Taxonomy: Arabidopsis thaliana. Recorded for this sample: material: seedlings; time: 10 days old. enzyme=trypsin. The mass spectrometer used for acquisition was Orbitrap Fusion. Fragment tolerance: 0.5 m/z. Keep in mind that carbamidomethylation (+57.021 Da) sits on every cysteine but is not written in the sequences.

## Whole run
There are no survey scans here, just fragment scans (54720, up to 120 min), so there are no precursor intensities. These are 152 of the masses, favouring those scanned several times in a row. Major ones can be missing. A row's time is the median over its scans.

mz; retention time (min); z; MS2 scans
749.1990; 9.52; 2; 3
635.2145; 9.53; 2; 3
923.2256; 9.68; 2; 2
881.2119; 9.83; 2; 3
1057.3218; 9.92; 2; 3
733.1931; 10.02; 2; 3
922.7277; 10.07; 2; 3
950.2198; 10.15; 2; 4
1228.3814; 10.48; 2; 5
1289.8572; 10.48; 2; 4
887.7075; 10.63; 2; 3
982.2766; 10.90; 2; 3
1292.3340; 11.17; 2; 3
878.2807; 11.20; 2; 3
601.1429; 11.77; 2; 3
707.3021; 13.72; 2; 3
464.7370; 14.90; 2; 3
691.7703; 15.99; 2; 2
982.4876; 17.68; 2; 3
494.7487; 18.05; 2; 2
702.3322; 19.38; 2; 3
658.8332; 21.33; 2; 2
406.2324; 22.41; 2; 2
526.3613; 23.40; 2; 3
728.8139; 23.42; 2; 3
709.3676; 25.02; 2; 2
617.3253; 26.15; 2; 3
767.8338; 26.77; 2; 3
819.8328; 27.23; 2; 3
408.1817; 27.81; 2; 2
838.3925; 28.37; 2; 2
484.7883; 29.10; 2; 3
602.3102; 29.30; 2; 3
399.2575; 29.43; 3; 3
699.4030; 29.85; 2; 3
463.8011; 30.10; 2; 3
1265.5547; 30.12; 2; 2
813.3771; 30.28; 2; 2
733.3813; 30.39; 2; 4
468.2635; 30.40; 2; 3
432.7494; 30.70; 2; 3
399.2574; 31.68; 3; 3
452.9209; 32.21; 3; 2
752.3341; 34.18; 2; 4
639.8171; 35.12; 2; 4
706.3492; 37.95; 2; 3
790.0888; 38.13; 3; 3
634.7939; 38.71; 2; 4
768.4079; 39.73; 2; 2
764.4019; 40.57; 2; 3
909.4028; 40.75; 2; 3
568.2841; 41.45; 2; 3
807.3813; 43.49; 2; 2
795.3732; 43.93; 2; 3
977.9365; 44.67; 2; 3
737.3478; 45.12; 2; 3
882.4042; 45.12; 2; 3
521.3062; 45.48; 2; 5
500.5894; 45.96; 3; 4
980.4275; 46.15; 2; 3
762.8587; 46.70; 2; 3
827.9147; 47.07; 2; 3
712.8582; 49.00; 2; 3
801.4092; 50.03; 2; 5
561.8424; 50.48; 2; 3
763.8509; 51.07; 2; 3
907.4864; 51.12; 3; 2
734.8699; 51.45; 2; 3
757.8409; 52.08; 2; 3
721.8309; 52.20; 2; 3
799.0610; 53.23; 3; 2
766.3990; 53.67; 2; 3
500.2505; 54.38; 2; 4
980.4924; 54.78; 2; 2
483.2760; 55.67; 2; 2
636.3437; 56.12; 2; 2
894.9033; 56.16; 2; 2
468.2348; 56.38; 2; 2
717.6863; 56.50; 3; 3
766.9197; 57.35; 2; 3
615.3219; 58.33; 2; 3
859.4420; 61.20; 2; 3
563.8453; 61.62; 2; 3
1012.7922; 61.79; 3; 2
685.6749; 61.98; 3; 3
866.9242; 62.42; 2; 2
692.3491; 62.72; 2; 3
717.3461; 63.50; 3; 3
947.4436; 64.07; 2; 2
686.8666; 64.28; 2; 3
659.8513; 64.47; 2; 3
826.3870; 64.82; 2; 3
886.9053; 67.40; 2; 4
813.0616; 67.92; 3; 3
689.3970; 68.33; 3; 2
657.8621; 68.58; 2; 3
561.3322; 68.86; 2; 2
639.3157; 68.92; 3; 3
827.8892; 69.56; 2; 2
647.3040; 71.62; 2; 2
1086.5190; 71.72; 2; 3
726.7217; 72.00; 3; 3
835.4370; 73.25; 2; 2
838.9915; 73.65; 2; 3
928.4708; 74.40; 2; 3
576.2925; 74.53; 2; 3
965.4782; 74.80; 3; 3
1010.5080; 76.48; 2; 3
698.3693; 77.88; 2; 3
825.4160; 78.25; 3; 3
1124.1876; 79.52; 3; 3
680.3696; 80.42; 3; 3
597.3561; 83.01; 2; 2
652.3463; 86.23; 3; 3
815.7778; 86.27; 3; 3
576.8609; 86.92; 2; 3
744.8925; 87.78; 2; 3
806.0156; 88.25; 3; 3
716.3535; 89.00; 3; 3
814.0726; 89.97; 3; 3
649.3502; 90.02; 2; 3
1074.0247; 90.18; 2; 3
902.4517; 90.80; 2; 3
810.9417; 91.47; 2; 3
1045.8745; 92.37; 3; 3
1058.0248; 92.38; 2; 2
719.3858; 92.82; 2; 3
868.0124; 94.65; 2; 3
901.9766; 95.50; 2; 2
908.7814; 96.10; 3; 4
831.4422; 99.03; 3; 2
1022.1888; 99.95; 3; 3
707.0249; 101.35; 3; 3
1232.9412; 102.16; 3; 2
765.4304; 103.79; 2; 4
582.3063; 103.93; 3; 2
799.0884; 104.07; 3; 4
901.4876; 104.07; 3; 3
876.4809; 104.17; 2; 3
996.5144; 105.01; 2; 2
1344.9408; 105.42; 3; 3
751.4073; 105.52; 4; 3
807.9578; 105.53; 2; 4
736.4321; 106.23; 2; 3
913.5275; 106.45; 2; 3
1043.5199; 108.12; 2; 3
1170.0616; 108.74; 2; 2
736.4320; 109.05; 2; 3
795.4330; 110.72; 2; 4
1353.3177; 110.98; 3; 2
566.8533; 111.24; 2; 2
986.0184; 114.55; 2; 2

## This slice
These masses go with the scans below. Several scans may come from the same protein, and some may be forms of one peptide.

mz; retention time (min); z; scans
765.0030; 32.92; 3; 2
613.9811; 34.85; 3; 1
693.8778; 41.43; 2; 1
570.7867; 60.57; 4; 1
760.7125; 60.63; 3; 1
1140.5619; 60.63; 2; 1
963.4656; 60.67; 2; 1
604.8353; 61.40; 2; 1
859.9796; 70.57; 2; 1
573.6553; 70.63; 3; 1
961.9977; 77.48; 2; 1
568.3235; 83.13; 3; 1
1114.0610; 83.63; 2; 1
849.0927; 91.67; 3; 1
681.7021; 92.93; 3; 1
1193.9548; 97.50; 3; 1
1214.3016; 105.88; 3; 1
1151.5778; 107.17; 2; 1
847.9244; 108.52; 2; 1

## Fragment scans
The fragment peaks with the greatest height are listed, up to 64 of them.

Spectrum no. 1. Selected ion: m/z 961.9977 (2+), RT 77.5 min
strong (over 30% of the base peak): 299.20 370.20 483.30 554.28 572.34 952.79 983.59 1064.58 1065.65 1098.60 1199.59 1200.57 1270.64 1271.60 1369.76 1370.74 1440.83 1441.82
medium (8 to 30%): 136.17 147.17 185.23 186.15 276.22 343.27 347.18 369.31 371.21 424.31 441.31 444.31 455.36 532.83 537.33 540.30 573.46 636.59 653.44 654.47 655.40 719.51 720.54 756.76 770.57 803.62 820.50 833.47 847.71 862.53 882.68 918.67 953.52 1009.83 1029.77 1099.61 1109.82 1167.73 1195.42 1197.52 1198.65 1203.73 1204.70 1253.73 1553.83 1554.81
Shortlist: {"NALAIAVATDYTFPQAEK": "almost certain"}
Protein: Large ribosomal subunit protein uL10x (RPP0C, P57691)
Explained peaks:
| m/z | ion |
|---|---|
| 147.17 | y1 |
| 276.22 | y2 |
| 347.18 | y3 |
| 572.34 | y5 |
| 719.51 | y6 |
| 820.50 | y7 |
| 983.59 | y8 |
| 1098.60 | y9 |
| 1199.59 | y10 |
| 1270.64 | y11 |
| 1369.76 | y12 |
| 1440.83 | y13 |
| 1553.83 | y14 |
| 186.15 | b2 |
| 299.20 | b3 |
| 370.20 | b4 |
| 483.30 | b5 |
| 554.28 | b6 |
| 653.44 | b7 |
| 1204.70 | b12 |
| 537.33 | b6-NH3 |
| 455.36 | a5 |
| 952.79 | prec-H2O(2+) |
| 136.17 | immonium Y |
| 371.21 | b4 iso1 |
| 573.46 | y5 iso1 |
| 1099.61 | y9 iso1 |
| 1200.57 | y10 iso1 |
| 1271.60 | y11 iso1 |
| 1370.74 | y12 iso1 |
| 1441.82 | y13 iso1 |
| 1554.81 | y14 iso1 |

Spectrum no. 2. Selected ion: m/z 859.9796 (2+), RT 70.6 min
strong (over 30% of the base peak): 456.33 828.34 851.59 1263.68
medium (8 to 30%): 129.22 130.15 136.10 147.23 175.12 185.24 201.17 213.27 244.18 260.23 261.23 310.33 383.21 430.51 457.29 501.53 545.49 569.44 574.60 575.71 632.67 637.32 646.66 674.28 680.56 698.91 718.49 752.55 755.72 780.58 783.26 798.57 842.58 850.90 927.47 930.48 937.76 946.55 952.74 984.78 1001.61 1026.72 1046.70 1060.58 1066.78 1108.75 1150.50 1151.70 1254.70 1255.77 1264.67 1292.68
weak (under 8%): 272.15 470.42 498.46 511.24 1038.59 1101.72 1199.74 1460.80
Shortlist: {"RFAGLSEIM(ox)EIPVLK": "almost certain"}
Protein: Large ribosomal subunit protein bL31c (RPL31, Q9FWS4)
Explained peaks:
| m/z | ion |
|---|---|
| 147.23 | y1 |
| 260.23 | y2 |
| 456.33 | y4 |
| 569.44 | y5 |
| 545.49 | b5 |
| 511.24 | b9(2+) |
| 1150.50 | b10 |
| 1263.68 | b11 |
| 680.56 | y6-H2O |
| 828.34 | y7-NH3 |
| 129.22 | a1 or y1-H2O |
| 850.90 | prec-H2O(2+) |
| 457.29 | y4 iso1 |
| 1151.70 | b10 iso1 |
| 1264.67 | b11 iso1 |

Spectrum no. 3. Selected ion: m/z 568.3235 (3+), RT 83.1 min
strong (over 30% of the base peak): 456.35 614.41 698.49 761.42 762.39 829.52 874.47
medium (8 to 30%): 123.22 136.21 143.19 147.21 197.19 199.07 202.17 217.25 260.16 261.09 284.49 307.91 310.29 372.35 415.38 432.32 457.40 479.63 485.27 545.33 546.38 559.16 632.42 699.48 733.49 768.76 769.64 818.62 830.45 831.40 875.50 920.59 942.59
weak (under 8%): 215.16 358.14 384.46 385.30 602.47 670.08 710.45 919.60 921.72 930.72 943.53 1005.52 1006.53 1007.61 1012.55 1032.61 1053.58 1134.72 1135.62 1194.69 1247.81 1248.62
Against scan 2, the neutral mass is about 16.00 Da lighter. The peaks in common include scan 2's b5, y1, y2 and y4. Moved by the same mass: scan 2's b10 to 1134.72, b11 to 1247.81.
Shortlist: {"RFAGLSEIMEIPVLK": "almost certain"}
Protein: Large ribosomal subunit protein bL31c (RPL31, Q9FWS4)
Explained peaks:
| m/z | ion |
|---|---|
| 147.21 | y1 |
| 260.16 | y2 |
| 456.35 | y4 |
| 698.49 | y6 |
| 829.52 | y7 |
| 415.38 | y7(2+) |
| 942.59 | y8 |
| 432.32 | b4 |
| 545.33 | b5 |
| 632.42 | b6 |
| 761.42 | b7 |
| 874.47 | b8 |
| 1005.52 | b9 |
| 1134.72 | b10 |
| 1247.81 | b11 |
| 1053.58 | y9-H2O |
| 358.14 | b3-NH3 |
| 614.41 | b6-H2O |
| 372.35 | b7-H2O(2+) |
| 457.40 | y4 iso1 |
| 699.48 | y6 iso1 |
| 762.39 | b7 iso1 |
| 830.45 | y7 iso1 |
| 875.50 | b8 iso1 |
| 943.53 | y8 iso1 |
| 1006.53 | b9 iso1 |
| 1135.62 | b10 iso1 |
| 1248.62 | b11 iso1 |

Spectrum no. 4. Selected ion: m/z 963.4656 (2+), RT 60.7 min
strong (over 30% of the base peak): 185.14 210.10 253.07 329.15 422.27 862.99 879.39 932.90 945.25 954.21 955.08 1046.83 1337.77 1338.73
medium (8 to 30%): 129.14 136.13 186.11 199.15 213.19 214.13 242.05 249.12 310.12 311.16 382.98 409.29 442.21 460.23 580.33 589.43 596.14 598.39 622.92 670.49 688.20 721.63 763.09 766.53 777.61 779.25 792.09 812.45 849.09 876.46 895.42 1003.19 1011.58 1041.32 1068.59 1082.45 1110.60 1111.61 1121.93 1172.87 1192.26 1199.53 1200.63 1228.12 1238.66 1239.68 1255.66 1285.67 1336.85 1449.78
Shortlist: {"NDVLM(ox)VQVEM(ox)EAISSTK": "almost certain"}
Protein: MATH domain-containing protein (At3g20370, A0A384KW99)
Explained peaks:
| m/z | ion |
|---|---|
| 422.27 | y4 |
| 1011.58 | y9 |
| 1110.60 | y10 |
| 1238.66 | y11 |
| 1337.77 | y12 |
| 849.09 | y15(2+) |
| 329.15 | b3 |
| 442.21 | b4 |
| 129.14 | y1-H2O |
| 213.19 | b2-NH3 |
| 670.49 | b6-H2O |
| 589.43 | b5 or y6-NH3 |
| 954.21 | prec-H2O(2+) |
| 1111.61 | y10 iso1 |
| 1239.68 | y11 iso1 |
| 1338.73 | y12 iso1 |

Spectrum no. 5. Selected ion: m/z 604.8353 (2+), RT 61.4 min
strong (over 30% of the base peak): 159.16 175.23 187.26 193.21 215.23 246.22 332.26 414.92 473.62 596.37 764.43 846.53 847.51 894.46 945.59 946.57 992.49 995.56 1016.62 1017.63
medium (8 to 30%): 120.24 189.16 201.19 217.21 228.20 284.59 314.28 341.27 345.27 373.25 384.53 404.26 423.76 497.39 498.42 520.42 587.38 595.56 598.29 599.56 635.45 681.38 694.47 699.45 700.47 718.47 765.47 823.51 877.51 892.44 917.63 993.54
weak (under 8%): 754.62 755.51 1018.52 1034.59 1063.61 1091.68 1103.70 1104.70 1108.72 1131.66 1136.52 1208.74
Shortlist: {"RNILTTFVASS": "almost certain"}
Protein: Protein disulfide-isomerase like 2-1 (PDIL2-1, O22263)
Explained peaks:
| m/z | ion |
|---|---|
| 193.21 | y2 |
| 497.39 | b4 |
| 598.29 | b5 |
| 699.45 | b6 |
| 846.53 | b7 |
| 423.76 | b7(2+) |
| 945.59 | b8 |
| 1016.62 | b9 |
| 1103.70 | b10 |
| 345.27 | y4-H2O |
| 694.47 | y7-H2O |
| 1034.59 | y10-H2O |
| 681.38 | b6-H2O |
| 917.63 | a8 |
| 120.24 | immonium F |
| 700.47 | b6 iso1 |
| 847.51 | b7 iso1 |
| 946.57 | b8 iso1 |
| 1017.63 | b9 iso1 |

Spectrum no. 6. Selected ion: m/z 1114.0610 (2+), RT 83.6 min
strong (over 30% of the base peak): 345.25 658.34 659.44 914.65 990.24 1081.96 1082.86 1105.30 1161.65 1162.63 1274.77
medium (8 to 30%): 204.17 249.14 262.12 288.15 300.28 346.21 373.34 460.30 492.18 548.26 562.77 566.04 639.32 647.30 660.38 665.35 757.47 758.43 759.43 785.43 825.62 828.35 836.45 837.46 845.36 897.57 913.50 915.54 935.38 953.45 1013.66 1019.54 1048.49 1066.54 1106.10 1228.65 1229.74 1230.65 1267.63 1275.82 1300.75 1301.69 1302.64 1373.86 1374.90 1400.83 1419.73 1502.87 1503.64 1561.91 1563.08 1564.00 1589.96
Shortlist: {"TM(ox)WGFSQVLPIDTFKDPTK": "almost certain"}
Protein: MATH domain-containing protein (At3g20370, A0A384KW99)
Explained peaks:
| m/z | ion |
|---|---|
| 345.25 | y3 |
| 460.30 | y4 |
| 836.45 | y7 |
| 1161.65 | y10 |
| 1274.77 | y11 |
| 1373.86 | y12 |
| 990.24 | y17(2+) |
| 249.14 | b2 |
| 492.18 | b4 |
| 639.32 | b5 |
| 953.45 | b8 |
| 1066.54 | b9 |
| 935.38 | b8-H2O |
| 1048.49 | b9-H2O |
| 1105.30 | prec-H2O(2+) |
| 837.46 | y7 iso1 |
| 1162.63 | y10 iso1 |
| 1275.82 | y11 iso1 |
| 1374.90 | y12 iso1 |

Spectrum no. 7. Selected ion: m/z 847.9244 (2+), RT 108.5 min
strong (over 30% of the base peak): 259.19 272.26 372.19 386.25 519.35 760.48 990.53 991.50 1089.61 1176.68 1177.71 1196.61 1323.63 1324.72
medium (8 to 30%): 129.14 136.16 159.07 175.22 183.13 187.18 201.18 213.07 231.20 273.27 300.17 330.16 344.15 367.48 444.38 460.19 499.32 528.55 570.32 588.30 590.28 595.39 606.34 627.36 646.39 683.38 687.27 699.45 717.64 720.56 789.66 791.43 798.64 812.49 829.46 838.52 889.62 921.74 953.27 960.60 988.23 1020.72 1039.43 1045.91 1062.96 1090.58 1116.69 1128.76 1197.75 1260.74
Shortlist: {"(ac)-SELFSVTENFLNPR": "highly likely"}
Protein: MATH domain-containing protein (At3g20370, A0A384KW99)
Explained peaks:
| m/z | ion |
|---|---|
| 175.22 | y1 |
| 272.26 | y2 |
| 386.25 | y3 |
| 499.32 | y4 |
| 646.39 | y5 |
| 760.48 | y6 |
| 889.62 | y7 |
| 990.53 | y8 |
| 1089.61 | y9 |
| 1176.68 | y10 |
| 1323.63 | y11 |
| 259.19 | b2 |
| 372.19 | b3 |
| 519.35 | b4 |
| 606.34 | b5 |
| 1196.61 | b10 |
| 588.30 | b5-H2O |
| 231.20 | a2 |
| 344.15 | a3 |
| 991.50 | y8 iso1 |
| 1090.58 | y9 iso1 |
| 1177.71 | y10 iso1 |
| 1197.75 | b10 iso1 |
| 1324.72 | y11 iso1 |

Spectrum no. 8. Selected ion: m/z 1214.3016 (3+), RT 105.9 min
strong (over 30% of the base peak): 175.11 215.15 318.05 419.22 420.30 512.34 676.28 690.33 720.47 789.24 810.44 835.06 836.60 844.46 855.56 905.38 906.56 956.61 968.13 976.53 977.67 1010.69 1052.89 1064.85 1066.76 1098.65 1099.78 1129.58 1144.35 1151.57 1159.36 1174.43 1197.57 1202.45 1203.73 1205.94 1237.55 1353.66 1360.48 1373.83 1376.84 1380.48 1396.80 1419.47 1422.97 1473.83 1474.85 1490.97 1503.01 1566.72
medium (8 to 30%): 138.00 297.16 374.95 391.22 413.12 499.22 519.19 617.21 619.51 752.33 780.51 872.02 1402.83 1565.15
Shortlist: {"IEPTAPESQVLKPSDIILSFDGVNIANDGTVPFR via the M+1 peak": "highly likely"}
Protein: Protease Do-like 9 (DEGP9, Q9FL12)
Explained peaks:
| m/z | ion |
|---|---|
| 175.11 | y1 |
| 419.22 | y3 |
| 619.51 | y5 |
| 676.28 | y6 |
| 905.38 | y8 |
| 976.53 | y9 |
| 1203.73 | y11 |
| 1474.85 | y14 |
| 968.13 | y18(2+) |
| 1174.43 | y22(2+) |
| 1565.15 | y29(2+) |
| 512.34 | b5 |
| 215.15 | a2 |
| 413.12 | b8(2+) or a4 |
| 420.30 | y3 iso1 |
| 977.67 | y9 iso1 |

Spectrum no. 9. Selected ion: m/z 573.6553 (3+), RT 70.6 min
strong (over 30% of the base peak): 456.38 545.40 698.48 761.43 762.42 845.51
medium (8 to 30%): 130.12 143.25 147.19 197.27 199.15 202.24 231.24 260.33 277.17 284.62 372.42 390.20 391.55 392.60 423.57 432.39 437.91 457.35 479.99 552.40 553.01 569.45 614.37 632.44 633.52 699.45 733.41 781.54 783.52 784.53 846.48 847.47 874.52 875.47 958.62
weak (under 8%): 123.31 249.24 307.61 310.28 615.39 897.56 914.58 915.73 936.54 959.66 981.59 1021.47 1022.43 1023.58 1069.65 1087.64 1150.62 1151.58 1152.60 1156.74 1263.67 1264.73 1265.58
Same neutral mass as scan 2, at another charge and at about the same time. Recurring here: scan 2's b5, b10, b11, y1, y2, y4 and y5.
Shortlist: {"RFAGLSEIM(ox)EIPVLK": "almost certain"}
Protein: Large ribosomal subunit protein bL31c (RPL31, Q9FWS4)
Explained peaks:
| m/z | ion |
|---|---|
| 147.19 | y1 |
| 260.33 | y2 |
| 456.38 | y4 |
| 569.45 | y5 |
| 698.48 | y6 |
| 845.51 | y7 |
| 423.57 | y7(2+) |
| 958.62 | y8 |
| 479.99 | y8(2+) |
| 1087.64 | y9 |
| 432.39 | b4 |
| 545.40 | b5 |
| 632.44 | b6 |
| 761.43 | b7 |
| 874.52 | b8 |
| 437.91 | b8(2+) |
| 1021.47 | b9 |
| 1150.62 | b10 |
| 1263.67 | b11 |
| 130.12 | y1-NH3 |
| 552.40 | y5-NH3 |
| 614.37 | b6-H2O |
| 372.42 | b7-H2O(2+) |
| 457.35 | y4 iso1 |
| 633.52 | b6 iso1 |
| 699.45 | y6 iso1 |
| 762.42 | b7 iso1 |
| 846.48 | y7 iso1 |
| 875.47 | b8 iso1 |
| 959.66 | y8 iso1 |
| 1151.58 | b10 iso1 |
| 1264.73 | b11 iso1 |

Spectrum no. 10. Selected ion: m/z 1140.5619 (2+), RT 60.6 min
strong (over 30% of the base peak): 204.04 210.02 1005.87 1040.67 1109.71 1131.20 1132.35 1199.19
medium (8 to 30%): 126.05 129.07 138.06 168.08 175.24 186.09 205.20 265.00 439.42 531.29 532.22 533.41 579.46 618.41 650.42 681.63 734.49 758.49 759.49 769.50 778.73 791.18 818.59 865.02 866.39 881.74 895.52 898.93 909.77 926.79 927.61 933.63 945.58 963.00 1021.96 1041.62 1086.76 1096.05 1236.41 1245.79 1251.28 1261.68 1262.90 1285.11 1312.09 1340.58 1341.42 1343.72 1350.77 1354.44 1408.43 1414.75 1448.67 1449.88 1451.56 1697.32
Shortlist: {"KEYVVDVWSGNHPFYLGNR": "highly likely"}
Protein: Large ribosomal subunit protein bL31c (RPL31, Q9FWS4)
Explained peaks:
| m/z | ion |
|---|---|
| 175.24 | y1 |
| 769.50 | y6 |
| 866.39 | y7 |
| 1261.68 | y11 |
| 734.49 | b6 |
| 1414.75 | b12 |
| 1131.20 | prec-H2O(2+) |

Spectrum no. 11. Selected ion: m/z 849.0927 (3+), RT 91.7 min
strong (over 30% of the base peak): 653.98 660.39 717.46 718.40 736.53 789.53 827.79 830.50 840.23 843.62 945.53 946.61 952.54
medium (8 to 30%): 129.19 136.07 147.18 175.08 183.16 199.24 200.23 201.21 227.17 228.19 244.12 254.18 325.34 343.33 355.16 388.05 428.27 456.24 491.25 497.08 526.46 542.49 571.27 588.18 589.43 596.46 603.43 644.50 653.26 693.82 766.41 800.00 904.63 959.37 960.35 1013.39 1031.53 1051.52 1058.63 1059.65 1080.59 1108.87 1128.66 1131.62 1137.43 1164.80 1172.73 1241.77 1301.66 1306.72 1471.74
Shortlist: {"VTAPGGISFEDGIENIDIGGPAM(ox)IR": "almost certain"}
Protein: hypothetical protein (AT9943_LOCUS8524, A0A7G2EHA6)
Explained peaks:
| m/z | ion |
|---|---|
| 175.08 | y1 |
| 603.43 | y5 |
| 660.39 | y6 |
| 717.46 | y7 |
| 945.53 | y9 |
| 1058.63 | y10 |
| 1172.73 | y11 |
| 1301.66 | y12 |
| 1471.74 | y14 |
| 736.53 | y14(2+) |
| 596.46 | b7 |
| 1131.62 | b12 |
| 1051.52 | y20-H2O(2+) |
| 1128.66 | y22-H2O(2+) |
| 183.16 | b2-H2O |
| 254.18 | b3-H2O |
| 830.50 | y8 or b9 |
| 718.40 | y7 iso1 |
| 946.61 | y9 iso1 |

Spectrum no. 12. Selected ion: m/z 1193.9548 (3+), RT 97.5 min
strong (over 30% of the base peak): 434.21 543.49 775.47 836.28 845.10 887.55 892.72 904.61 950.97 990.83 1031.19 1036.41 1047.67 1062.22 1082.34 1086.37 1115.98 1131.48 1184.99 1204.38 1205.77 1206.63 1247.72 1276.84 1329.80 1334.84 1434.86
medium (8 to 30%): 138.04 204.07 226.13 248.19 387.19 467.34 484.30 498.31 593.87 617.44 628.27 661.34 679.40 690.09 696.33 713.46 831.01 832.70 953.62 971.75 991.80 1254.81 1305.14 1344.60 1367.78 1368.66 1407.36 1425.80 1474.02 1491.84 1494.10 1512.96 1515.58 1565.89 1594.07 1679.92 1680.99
Shortlist: {"RDLASLGNGLQELGYTIVSTGGTASTLENAGVSVTK": "highly likely"}
Protein: hypothetical protein (AT9943_LOCUS8524, A0A7G2EHA6)
Explained peaks:
| m/z | ion |
|---|---|
| 248.19 | y2 |
| 434.21 | y4 |
| 661.34 | y7 |
| 775.47 | y8 |
| 904.61 | y9 |
| 1205.77 | y12 |
| 1276.84 | y13 |
| 1434.86 | y15 |
| 1491.84 | y16 |
| 1679.92 | y18 |
| 543.49 | b5 |
| 713.46 | b7 |
| 1254.81 | b12 |
| 628.27 | b12(2+) |
| 1367.78 | b13 |
| 845.10 | b16(2+) |
| 950.97 | b18(2+) |
| 1329.80 | b27-H2O(2+) |
| 1515.58 | b31-H2O(2+) |
| 1206.63 | y12 iso1 |
| 1368.66 | b13 iso1 |
| 1680.99 | y18 iso1 |

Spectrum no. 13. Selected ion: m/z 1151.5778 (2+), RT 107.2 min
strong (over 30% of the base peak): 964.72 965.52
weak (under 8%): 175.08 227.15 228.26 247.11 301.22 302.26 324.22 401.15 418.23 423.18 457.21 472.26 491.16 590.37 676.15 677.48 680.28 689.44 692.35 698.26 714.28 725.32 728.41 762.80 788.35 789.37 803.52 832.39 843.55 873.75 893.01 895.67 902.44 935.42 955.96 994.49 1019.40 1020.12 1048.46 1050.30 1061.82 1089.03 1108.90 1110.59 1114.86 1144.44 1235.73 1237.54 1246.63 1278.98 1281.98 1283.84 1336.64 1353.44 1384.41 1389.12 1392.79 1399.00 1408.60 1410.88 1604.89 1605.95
Shortlist: {"FVQPPEPDGSLSFLVVGDWGR": "almost certain"}
Protein: Purple acid phosphatase 8 (PAP8, Q8VYZ2)
Explained peaks:
| m/z | ion |
|---|---|
| 175.08 | y1 |
| 418.23 | y3 |
| 590.37 | y5 |
| 689.44 | y6 |
| 788.35 | y7 |
| 1392.79 | y13 |
| 1604.89 | y15 |
| 964.72 | y18(2+) |
| 247.11 | b2 |
| 472.26 | b4 |
| 1605.95 | y15 iso1 |

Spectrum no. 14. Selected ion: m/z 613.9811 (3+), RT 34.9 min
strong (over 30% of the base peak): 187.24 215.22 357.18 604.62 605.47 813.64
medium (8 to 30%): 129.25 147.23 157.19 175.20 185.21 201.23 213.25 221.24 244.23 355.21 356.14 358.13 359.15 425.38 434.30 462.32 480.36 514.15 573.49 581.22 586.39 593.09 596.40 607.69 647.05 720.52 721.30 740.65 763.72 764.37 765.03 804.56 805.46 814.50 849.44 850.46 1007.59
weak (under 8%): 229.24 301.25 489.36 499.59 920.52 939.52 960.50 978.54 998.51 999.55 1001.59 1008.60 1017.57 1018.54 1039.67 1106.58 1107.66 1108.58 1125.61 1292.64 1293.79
Shortlist: {"TIVSFGEVSSTQKEEAK": "almost certain"}
Protein: Long chain acyl-CoA synthetase 2 (LACS2, Q9XIA9)
Explained peaks:
| m/z | ion |
|---|---|
| 147.23 | y1 |
| 604.62 | y5 |
| 1106.58 | y10 |
| 1292.64 | y12 |
| 647.05 | y12(2+) |
| 720.52 | y13(2+) |
| 764.37 | y14(2+) |
| 813.64 | y15(2+) |
| 215.22 | b2 |
| 605.47 | b6 |
| 129.25 | y1-H2O |
| 586.39 | y5-H2O |
| 804.56 | y15-H2O(2+) |
| 187.24 | a2 |
| 201.23 | y2-NH3 or b4(2+) |
| 1007.59 | y9 or b10 |
| 1107.66 | y10 iso1 |

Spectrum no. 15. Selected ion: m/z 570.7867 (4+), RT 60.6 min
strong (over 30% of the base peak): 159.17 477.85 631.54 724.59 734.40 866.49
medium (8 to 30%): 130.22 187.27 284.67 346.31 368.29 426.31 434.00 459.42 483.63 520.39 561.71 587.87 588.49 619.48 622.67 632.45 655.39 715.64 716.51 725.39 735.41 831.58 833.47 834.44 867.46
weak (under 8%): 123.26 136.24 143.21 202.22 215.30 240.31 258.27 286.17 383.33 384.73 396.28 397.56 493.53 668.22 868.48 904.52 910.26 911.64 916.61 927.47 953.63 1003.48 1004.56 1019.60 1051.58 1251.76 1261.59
Same neutral mass as scan 10, at another charge and at about the same time. Recurring here: that scan's b6, y7 and y11.
Shortlist: {"KEYVVDVWSGNHPFYLGNR": "almost certain"}
Protein: Large ribosomal subunit protein bL31c (RPL31, Q9FWS4)
Explained peaks:
| m/z | ion |
|---|---|
| 346.31 | y3 |
| 459.42 | y4 |
| 866.49 | y7 |
| 434.00 | y7(2+) |
| 1003.48 | y8 |
| 1261.59 | y11 |
| 631.54 | y11(2+) |
| 724.59 | y12(2+) |
| 483.63 | y12(3+) |
| 831.58 | y14(2+) |
| 258.27 | b2 |
| 520.39 | b4 |
| 619.48 | b5 |
| 734.40 | b6 |
| 833.47 | b7 |
| 1019.60 | b8 |
| 715.64 | y12-H2O(2+) |
| 240.31 | b2-H2O |
| 587.87 | y10(2+) or y15(3+) |
| 136.24 | immonium Y |
| 159.17 | immonium W |
| 735.41 | b6 iso1 |
| 834.44 | b7 iso1 |
| 867.46 | y7 iso1 |
| 1004.56 | y8 iso1 |

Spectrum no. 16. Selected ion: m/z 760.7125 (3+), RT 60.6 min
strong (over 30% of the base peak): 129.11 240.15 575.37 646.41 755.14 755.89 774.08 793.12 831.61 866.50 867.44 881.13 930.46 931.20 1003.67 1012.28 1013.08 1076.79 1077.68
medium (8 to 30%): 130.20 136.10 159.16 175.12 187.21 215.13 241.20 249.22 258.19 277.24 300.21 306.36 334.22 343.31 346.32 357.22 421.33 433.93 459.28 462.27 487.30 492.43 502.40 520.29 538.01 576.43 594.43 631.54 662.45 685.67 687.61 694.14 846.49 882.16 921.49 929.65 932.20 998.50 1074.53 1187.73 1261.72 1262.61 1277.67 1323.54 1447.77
Same neutral mass as scan 15, at another charge and at about the same time. The peaks in common include scan 15's y3, y4, y7, y7(2+), y8, y11, y11(2+) and y14(2+).
Shortlist: {"KEYVVDVWSGNHPFYLGNR": "almost certain"}
Protein: Large ribosomal subunit protein bL31c (RPL31, Q9FWS4)
Explained peaks:
| m/z | ion |
|---|---|
| 175.12 | y1 |
| 346.32 | y3 |
| 459.28 | y4 |
| 866.50 | y7 |
| 433.93 | y7(2+) |
| 1003.67 | y8 |
| 1261.72 | y11 |
| 631.54 | y11(2+) |
| 1447.77 | y12 |
| 774.08 | y13(2+) |
| 831.61 | y14(2+) |
| 881.13 | y15(2+) |
| 930.46 | y16(2+) |
| 1012.28 | y17(2+) |
| 1076.79 | y18(2+) |
| 258.19 | b2 |
| 520.29 | b4 |
| 1277.67 | b11 |
| 921.49 | y16-H2O(2+) |
| 240.15 | b2-H2O |
| 421.33 | b3 or y11(3+) |
| 502.40 | y8(2+) or b4-H2O |
| 755.14 | prec-H2O(3+) |
| 136.10 | immonium Y |
| 159.16 | immonium W |
| 867.44 | y7 iso1 |
| 1262.61 | y11 iso1 |

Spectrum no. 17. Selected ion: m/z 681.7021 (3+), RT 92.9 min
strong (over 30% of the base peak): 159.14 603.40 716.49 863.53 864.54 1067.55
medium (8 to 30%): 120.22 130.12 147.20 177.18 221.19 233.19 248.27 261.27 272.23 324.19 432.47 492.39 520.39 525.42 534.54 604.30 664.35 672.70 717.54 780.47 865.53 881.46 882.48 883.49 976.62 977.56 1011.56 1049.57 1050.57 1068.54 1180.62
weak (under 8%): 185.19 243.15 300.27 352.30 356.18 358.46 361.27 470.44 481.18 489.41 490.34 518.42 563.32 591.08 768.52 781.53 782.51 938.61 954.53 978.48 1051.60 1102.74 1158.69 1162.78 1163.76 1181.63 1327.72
Shortlist: {"IAPHVMMTWIFLNQITK": "almost certain"}
Protein: Mitochondrial dicarboxylate/tricarboxylate transporter DTC (DTC, Q9C5M0)
Explained peaks:
| m/z | ion |
|---|---|
| 147.20 | y1 |
| 248.27 | y2 |
| 361.27 | y3 |
| 489.41 | y4 |
| 603.40 | y5 |
| 716.49 | y6 |
| 863.53 | y7 |
| 976.62 | y8 |
| 1162.78 | y9 |
| 185.19 | b2 |
| 518.42 | b5 |
| 780.47 | b7 |
| 1067.55 | b9 |
| 534.54 | b9(2+) |
| 1180.62 | b10 |
| 591.08 | b10(2+) |
| 1327.72 | b11 |
| 664.35 | b11(2+) |
| 130.12 | y1-NH3 |
| 1049.57 | b9-H2O |
| 525.42 | b9-H2O(2+) |
| 432.47 | y7(2+) or b8-H2O(2+) |
| 881.46 | b8 or y14(2+) |
| 120.22 | immonium F |
| 159.14 | immonium W |
| 604.30 | y5 iso1 |
| 717.54 | y6 iso1 |
| 864.54 | y7 iso1 |
| 977.56 | y8 iso1 |
| 1050.57 | b9-H2O iso1 |
| 1068.54 | b9 iso1 |
| 1163.76 | y9 iso1 |
| 1181.63 | b10 iso1 |

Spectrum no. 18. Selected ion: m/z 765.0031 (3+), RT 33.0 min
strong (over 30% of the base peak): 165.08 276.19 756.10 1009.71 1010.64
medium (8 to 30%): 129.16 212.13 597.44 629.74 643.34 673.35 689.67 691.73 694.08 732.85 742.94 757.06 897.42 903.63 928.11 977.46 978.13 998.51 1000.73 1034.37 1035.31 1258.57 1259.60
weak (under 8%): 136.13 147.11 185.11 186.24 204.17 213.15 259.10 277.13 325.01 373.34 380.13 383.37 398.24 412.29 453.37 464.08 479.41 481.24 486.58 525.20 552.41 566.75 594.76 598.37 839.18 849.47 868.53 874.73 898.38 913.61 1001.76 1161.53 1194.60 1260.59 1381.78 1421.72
Shortlist: {"M(ox)QPDAQGKYPYTGSLDCAM(ox)K": "almost certain"}
Protein: Mitochondrial dicarboxylate/tricarboxylate transporter DTC (DTC, Q9C5M0)
Explained peaks:
| m/z | ion |
|---|---|
| 147.11 | y1 |
| 525.20 | y4 |
| 897.42 | y8 |
| 998.51 | y9 |
| 1161.53 | y10 |
| 1258.57 | y11 |
| 629.74 | y11(2+) |
| 1421.72 | y12 |
| 903.63 | y16(2+) |
| 1009.71 | y18(2+) |
| 673.35 | y18(3+) |
| 373.34 | b3 |
| 1035.31 | b9 |
| 566.75 | b10(2+) |
| 129.16 | y1-H2O |
| 259.10 | b2-NH3 |
| 276.19 | b2 or y2-H2O |
| 1000.73 | b18(2+) or y18-H2O(2+) |
| 136.13 | immonium Y |
| 898.38 | y8 iso1 |
| 1259.60 | y11 iso1 |

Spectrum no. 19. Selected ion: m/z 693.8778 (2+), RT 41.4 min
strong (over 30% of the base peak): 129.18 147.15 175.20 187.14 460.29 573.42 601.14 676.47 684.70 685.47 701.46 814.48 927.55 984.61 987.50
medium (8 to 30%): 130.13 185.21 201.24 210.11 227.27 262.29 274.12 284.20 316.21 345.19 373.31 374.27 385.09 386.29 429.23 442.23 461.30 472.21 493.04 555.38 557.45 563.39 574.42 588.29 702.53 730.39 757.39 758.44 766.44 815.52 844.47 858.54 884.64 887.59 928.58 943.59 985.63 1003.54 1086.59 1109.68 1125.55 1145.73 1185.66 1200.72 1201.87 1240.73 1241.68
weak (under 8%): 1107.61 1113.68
Shortlist: {"GESEGLLKLPTDK": "almost certain"}
Protein: L-ascorbate peroxidase 3 (APX3, Q42564)
Explained peaks:
| m/z | ion |
|---|---|
| 147.15 | y1 |
| 262.29 | y2 |
| 460.29 | y4 |
| 573.42 | y5 |
| 701.46 | y6 |
| 984.61 | y9 |
| 493.04 | y9(2+) |
| 1113.68 | y10 |
| 557.45 | y10(2+) |
| 1200.72 | y11 |
| 601.14 | y11(2+) |
| 187.14 | b2 |
| 274.12 | b3 |
| 1125.55 | b11 |
| 563.39 | b11(2+) |
| 1240.73 | b12 |
| 129.18 | y1-H2O |
| 345.19 | y3-H2O |
| 385.09 | b4-H2O |
| 1107.61 | b11-H2O |
| 442.23 | b5-H2O or y4-H2O |
| 555.38 | y5-H2O or b6-H2O |
| 814.48 | y7 or b8 |
| 927.55 | y8 or b9 |
| 684.70 | prec-H2O(2+) |
| 461.30 | y4 iso1 |
| 574.42 | y5 iso1 |
| 702.53 | y6 iso1 |
| 985.63 | y9 iso1 |
| 1241.68 | b12 iso1 |

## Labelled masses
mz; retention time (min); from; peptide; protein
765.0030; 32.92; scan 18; M(ox)QPDAQGKYPYTGSLDCAM(ox)K; DTC
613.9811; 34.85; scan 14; TIVSFGEVSSTQKEEAK; LACS2
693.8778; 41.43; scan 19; GESEGLLKLPTDK; APX3
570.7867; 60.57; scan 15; KEYVVDVWSGNHPFYLGNR; RPL31
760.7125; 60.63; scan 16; KEYVVDVWSGNHPFYLGNR; RPL31
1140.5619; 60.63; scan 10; KEYVVDVWSGNHPFYLGNR; RPL31
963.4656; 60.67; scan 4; NDVLM(ox)VQVEM(ox)EAISSTK; MATH domain-containing protein (A0A384KW99)
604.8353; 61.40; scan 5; RNILTTFVASS; PDIL2-1
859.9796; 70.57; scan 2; RFAGLSEIM(ox)EIPVLK; RPL31
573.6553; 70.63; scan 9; RFAGLSEIM(ox)EIPVLK; RPL31
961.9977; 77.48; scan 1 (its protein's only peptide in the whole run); NALAIAVATDYTFPQAEK; RPP0C (rests on one peptide)
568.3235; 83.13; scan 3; RFAGLSEIMEIPVLK; RPL31
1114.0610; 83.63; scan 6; TM(ox)WGFSQVLPIDTFKDPTK; MATH domain-containing protein (A0A384KW99)
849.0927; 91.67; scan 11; VTAPGGISFEDGIENIDIGGPAM(ox)IR; hypothetical protein (A0A7G2EHA6)
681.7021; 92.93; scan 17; IAPHVMMTWIFLNQITK; DTC
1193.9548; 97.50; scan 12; RDLASLGNGLQELGYTIVSTGGTASTLENAGVSVTK; hypothetical protein (A0A7G2EHA6)
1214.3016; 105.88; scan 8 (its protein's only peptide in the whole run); IEPTAPESQVLKPSDIILSFDGVNIANDGTVPFR via the M+1 peak; DEGP9 (rests on one peptide)
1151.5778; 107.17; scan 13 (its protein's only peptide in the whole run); FVQPPEPDGSLSFLVVGDWGR; PAP8 (rests on one peptide)
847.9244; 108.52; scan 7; (ac)-SELFSVTENFLNPR; MATH domain-containing protein (A0A384KW99)

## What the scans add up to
- Scans 2, 3, 9, 10, 15 and 16: 2 peptides of Large ribosomal subunit protein bL31c (RPL31, Q9FWS4). These scans cover residues 78-96 and 112-126 of its 144 residues.
- Scans 4, 6 and 7: 3 peptides of MATH domain-containing protein (At3g20370, A0A384KW99). These scans cover residues 185-203, 227-240 and 359-375 of its 379 residues.
- Scans 11 and 12: 2 peptides of hypothetical protein (AT9943_LOCUS8524, A0A7G2EHA6). These scans cover residues 82-117 and 178-202 of its 1212 residues.
- Scans 17 and 18: 2 peptides of Mitochondrial dicarboxylate/tricarboxylate transporter DTC (DTC, Q9C5M0). These scans cover residues 235-254 and 275-291 of its 298 residues.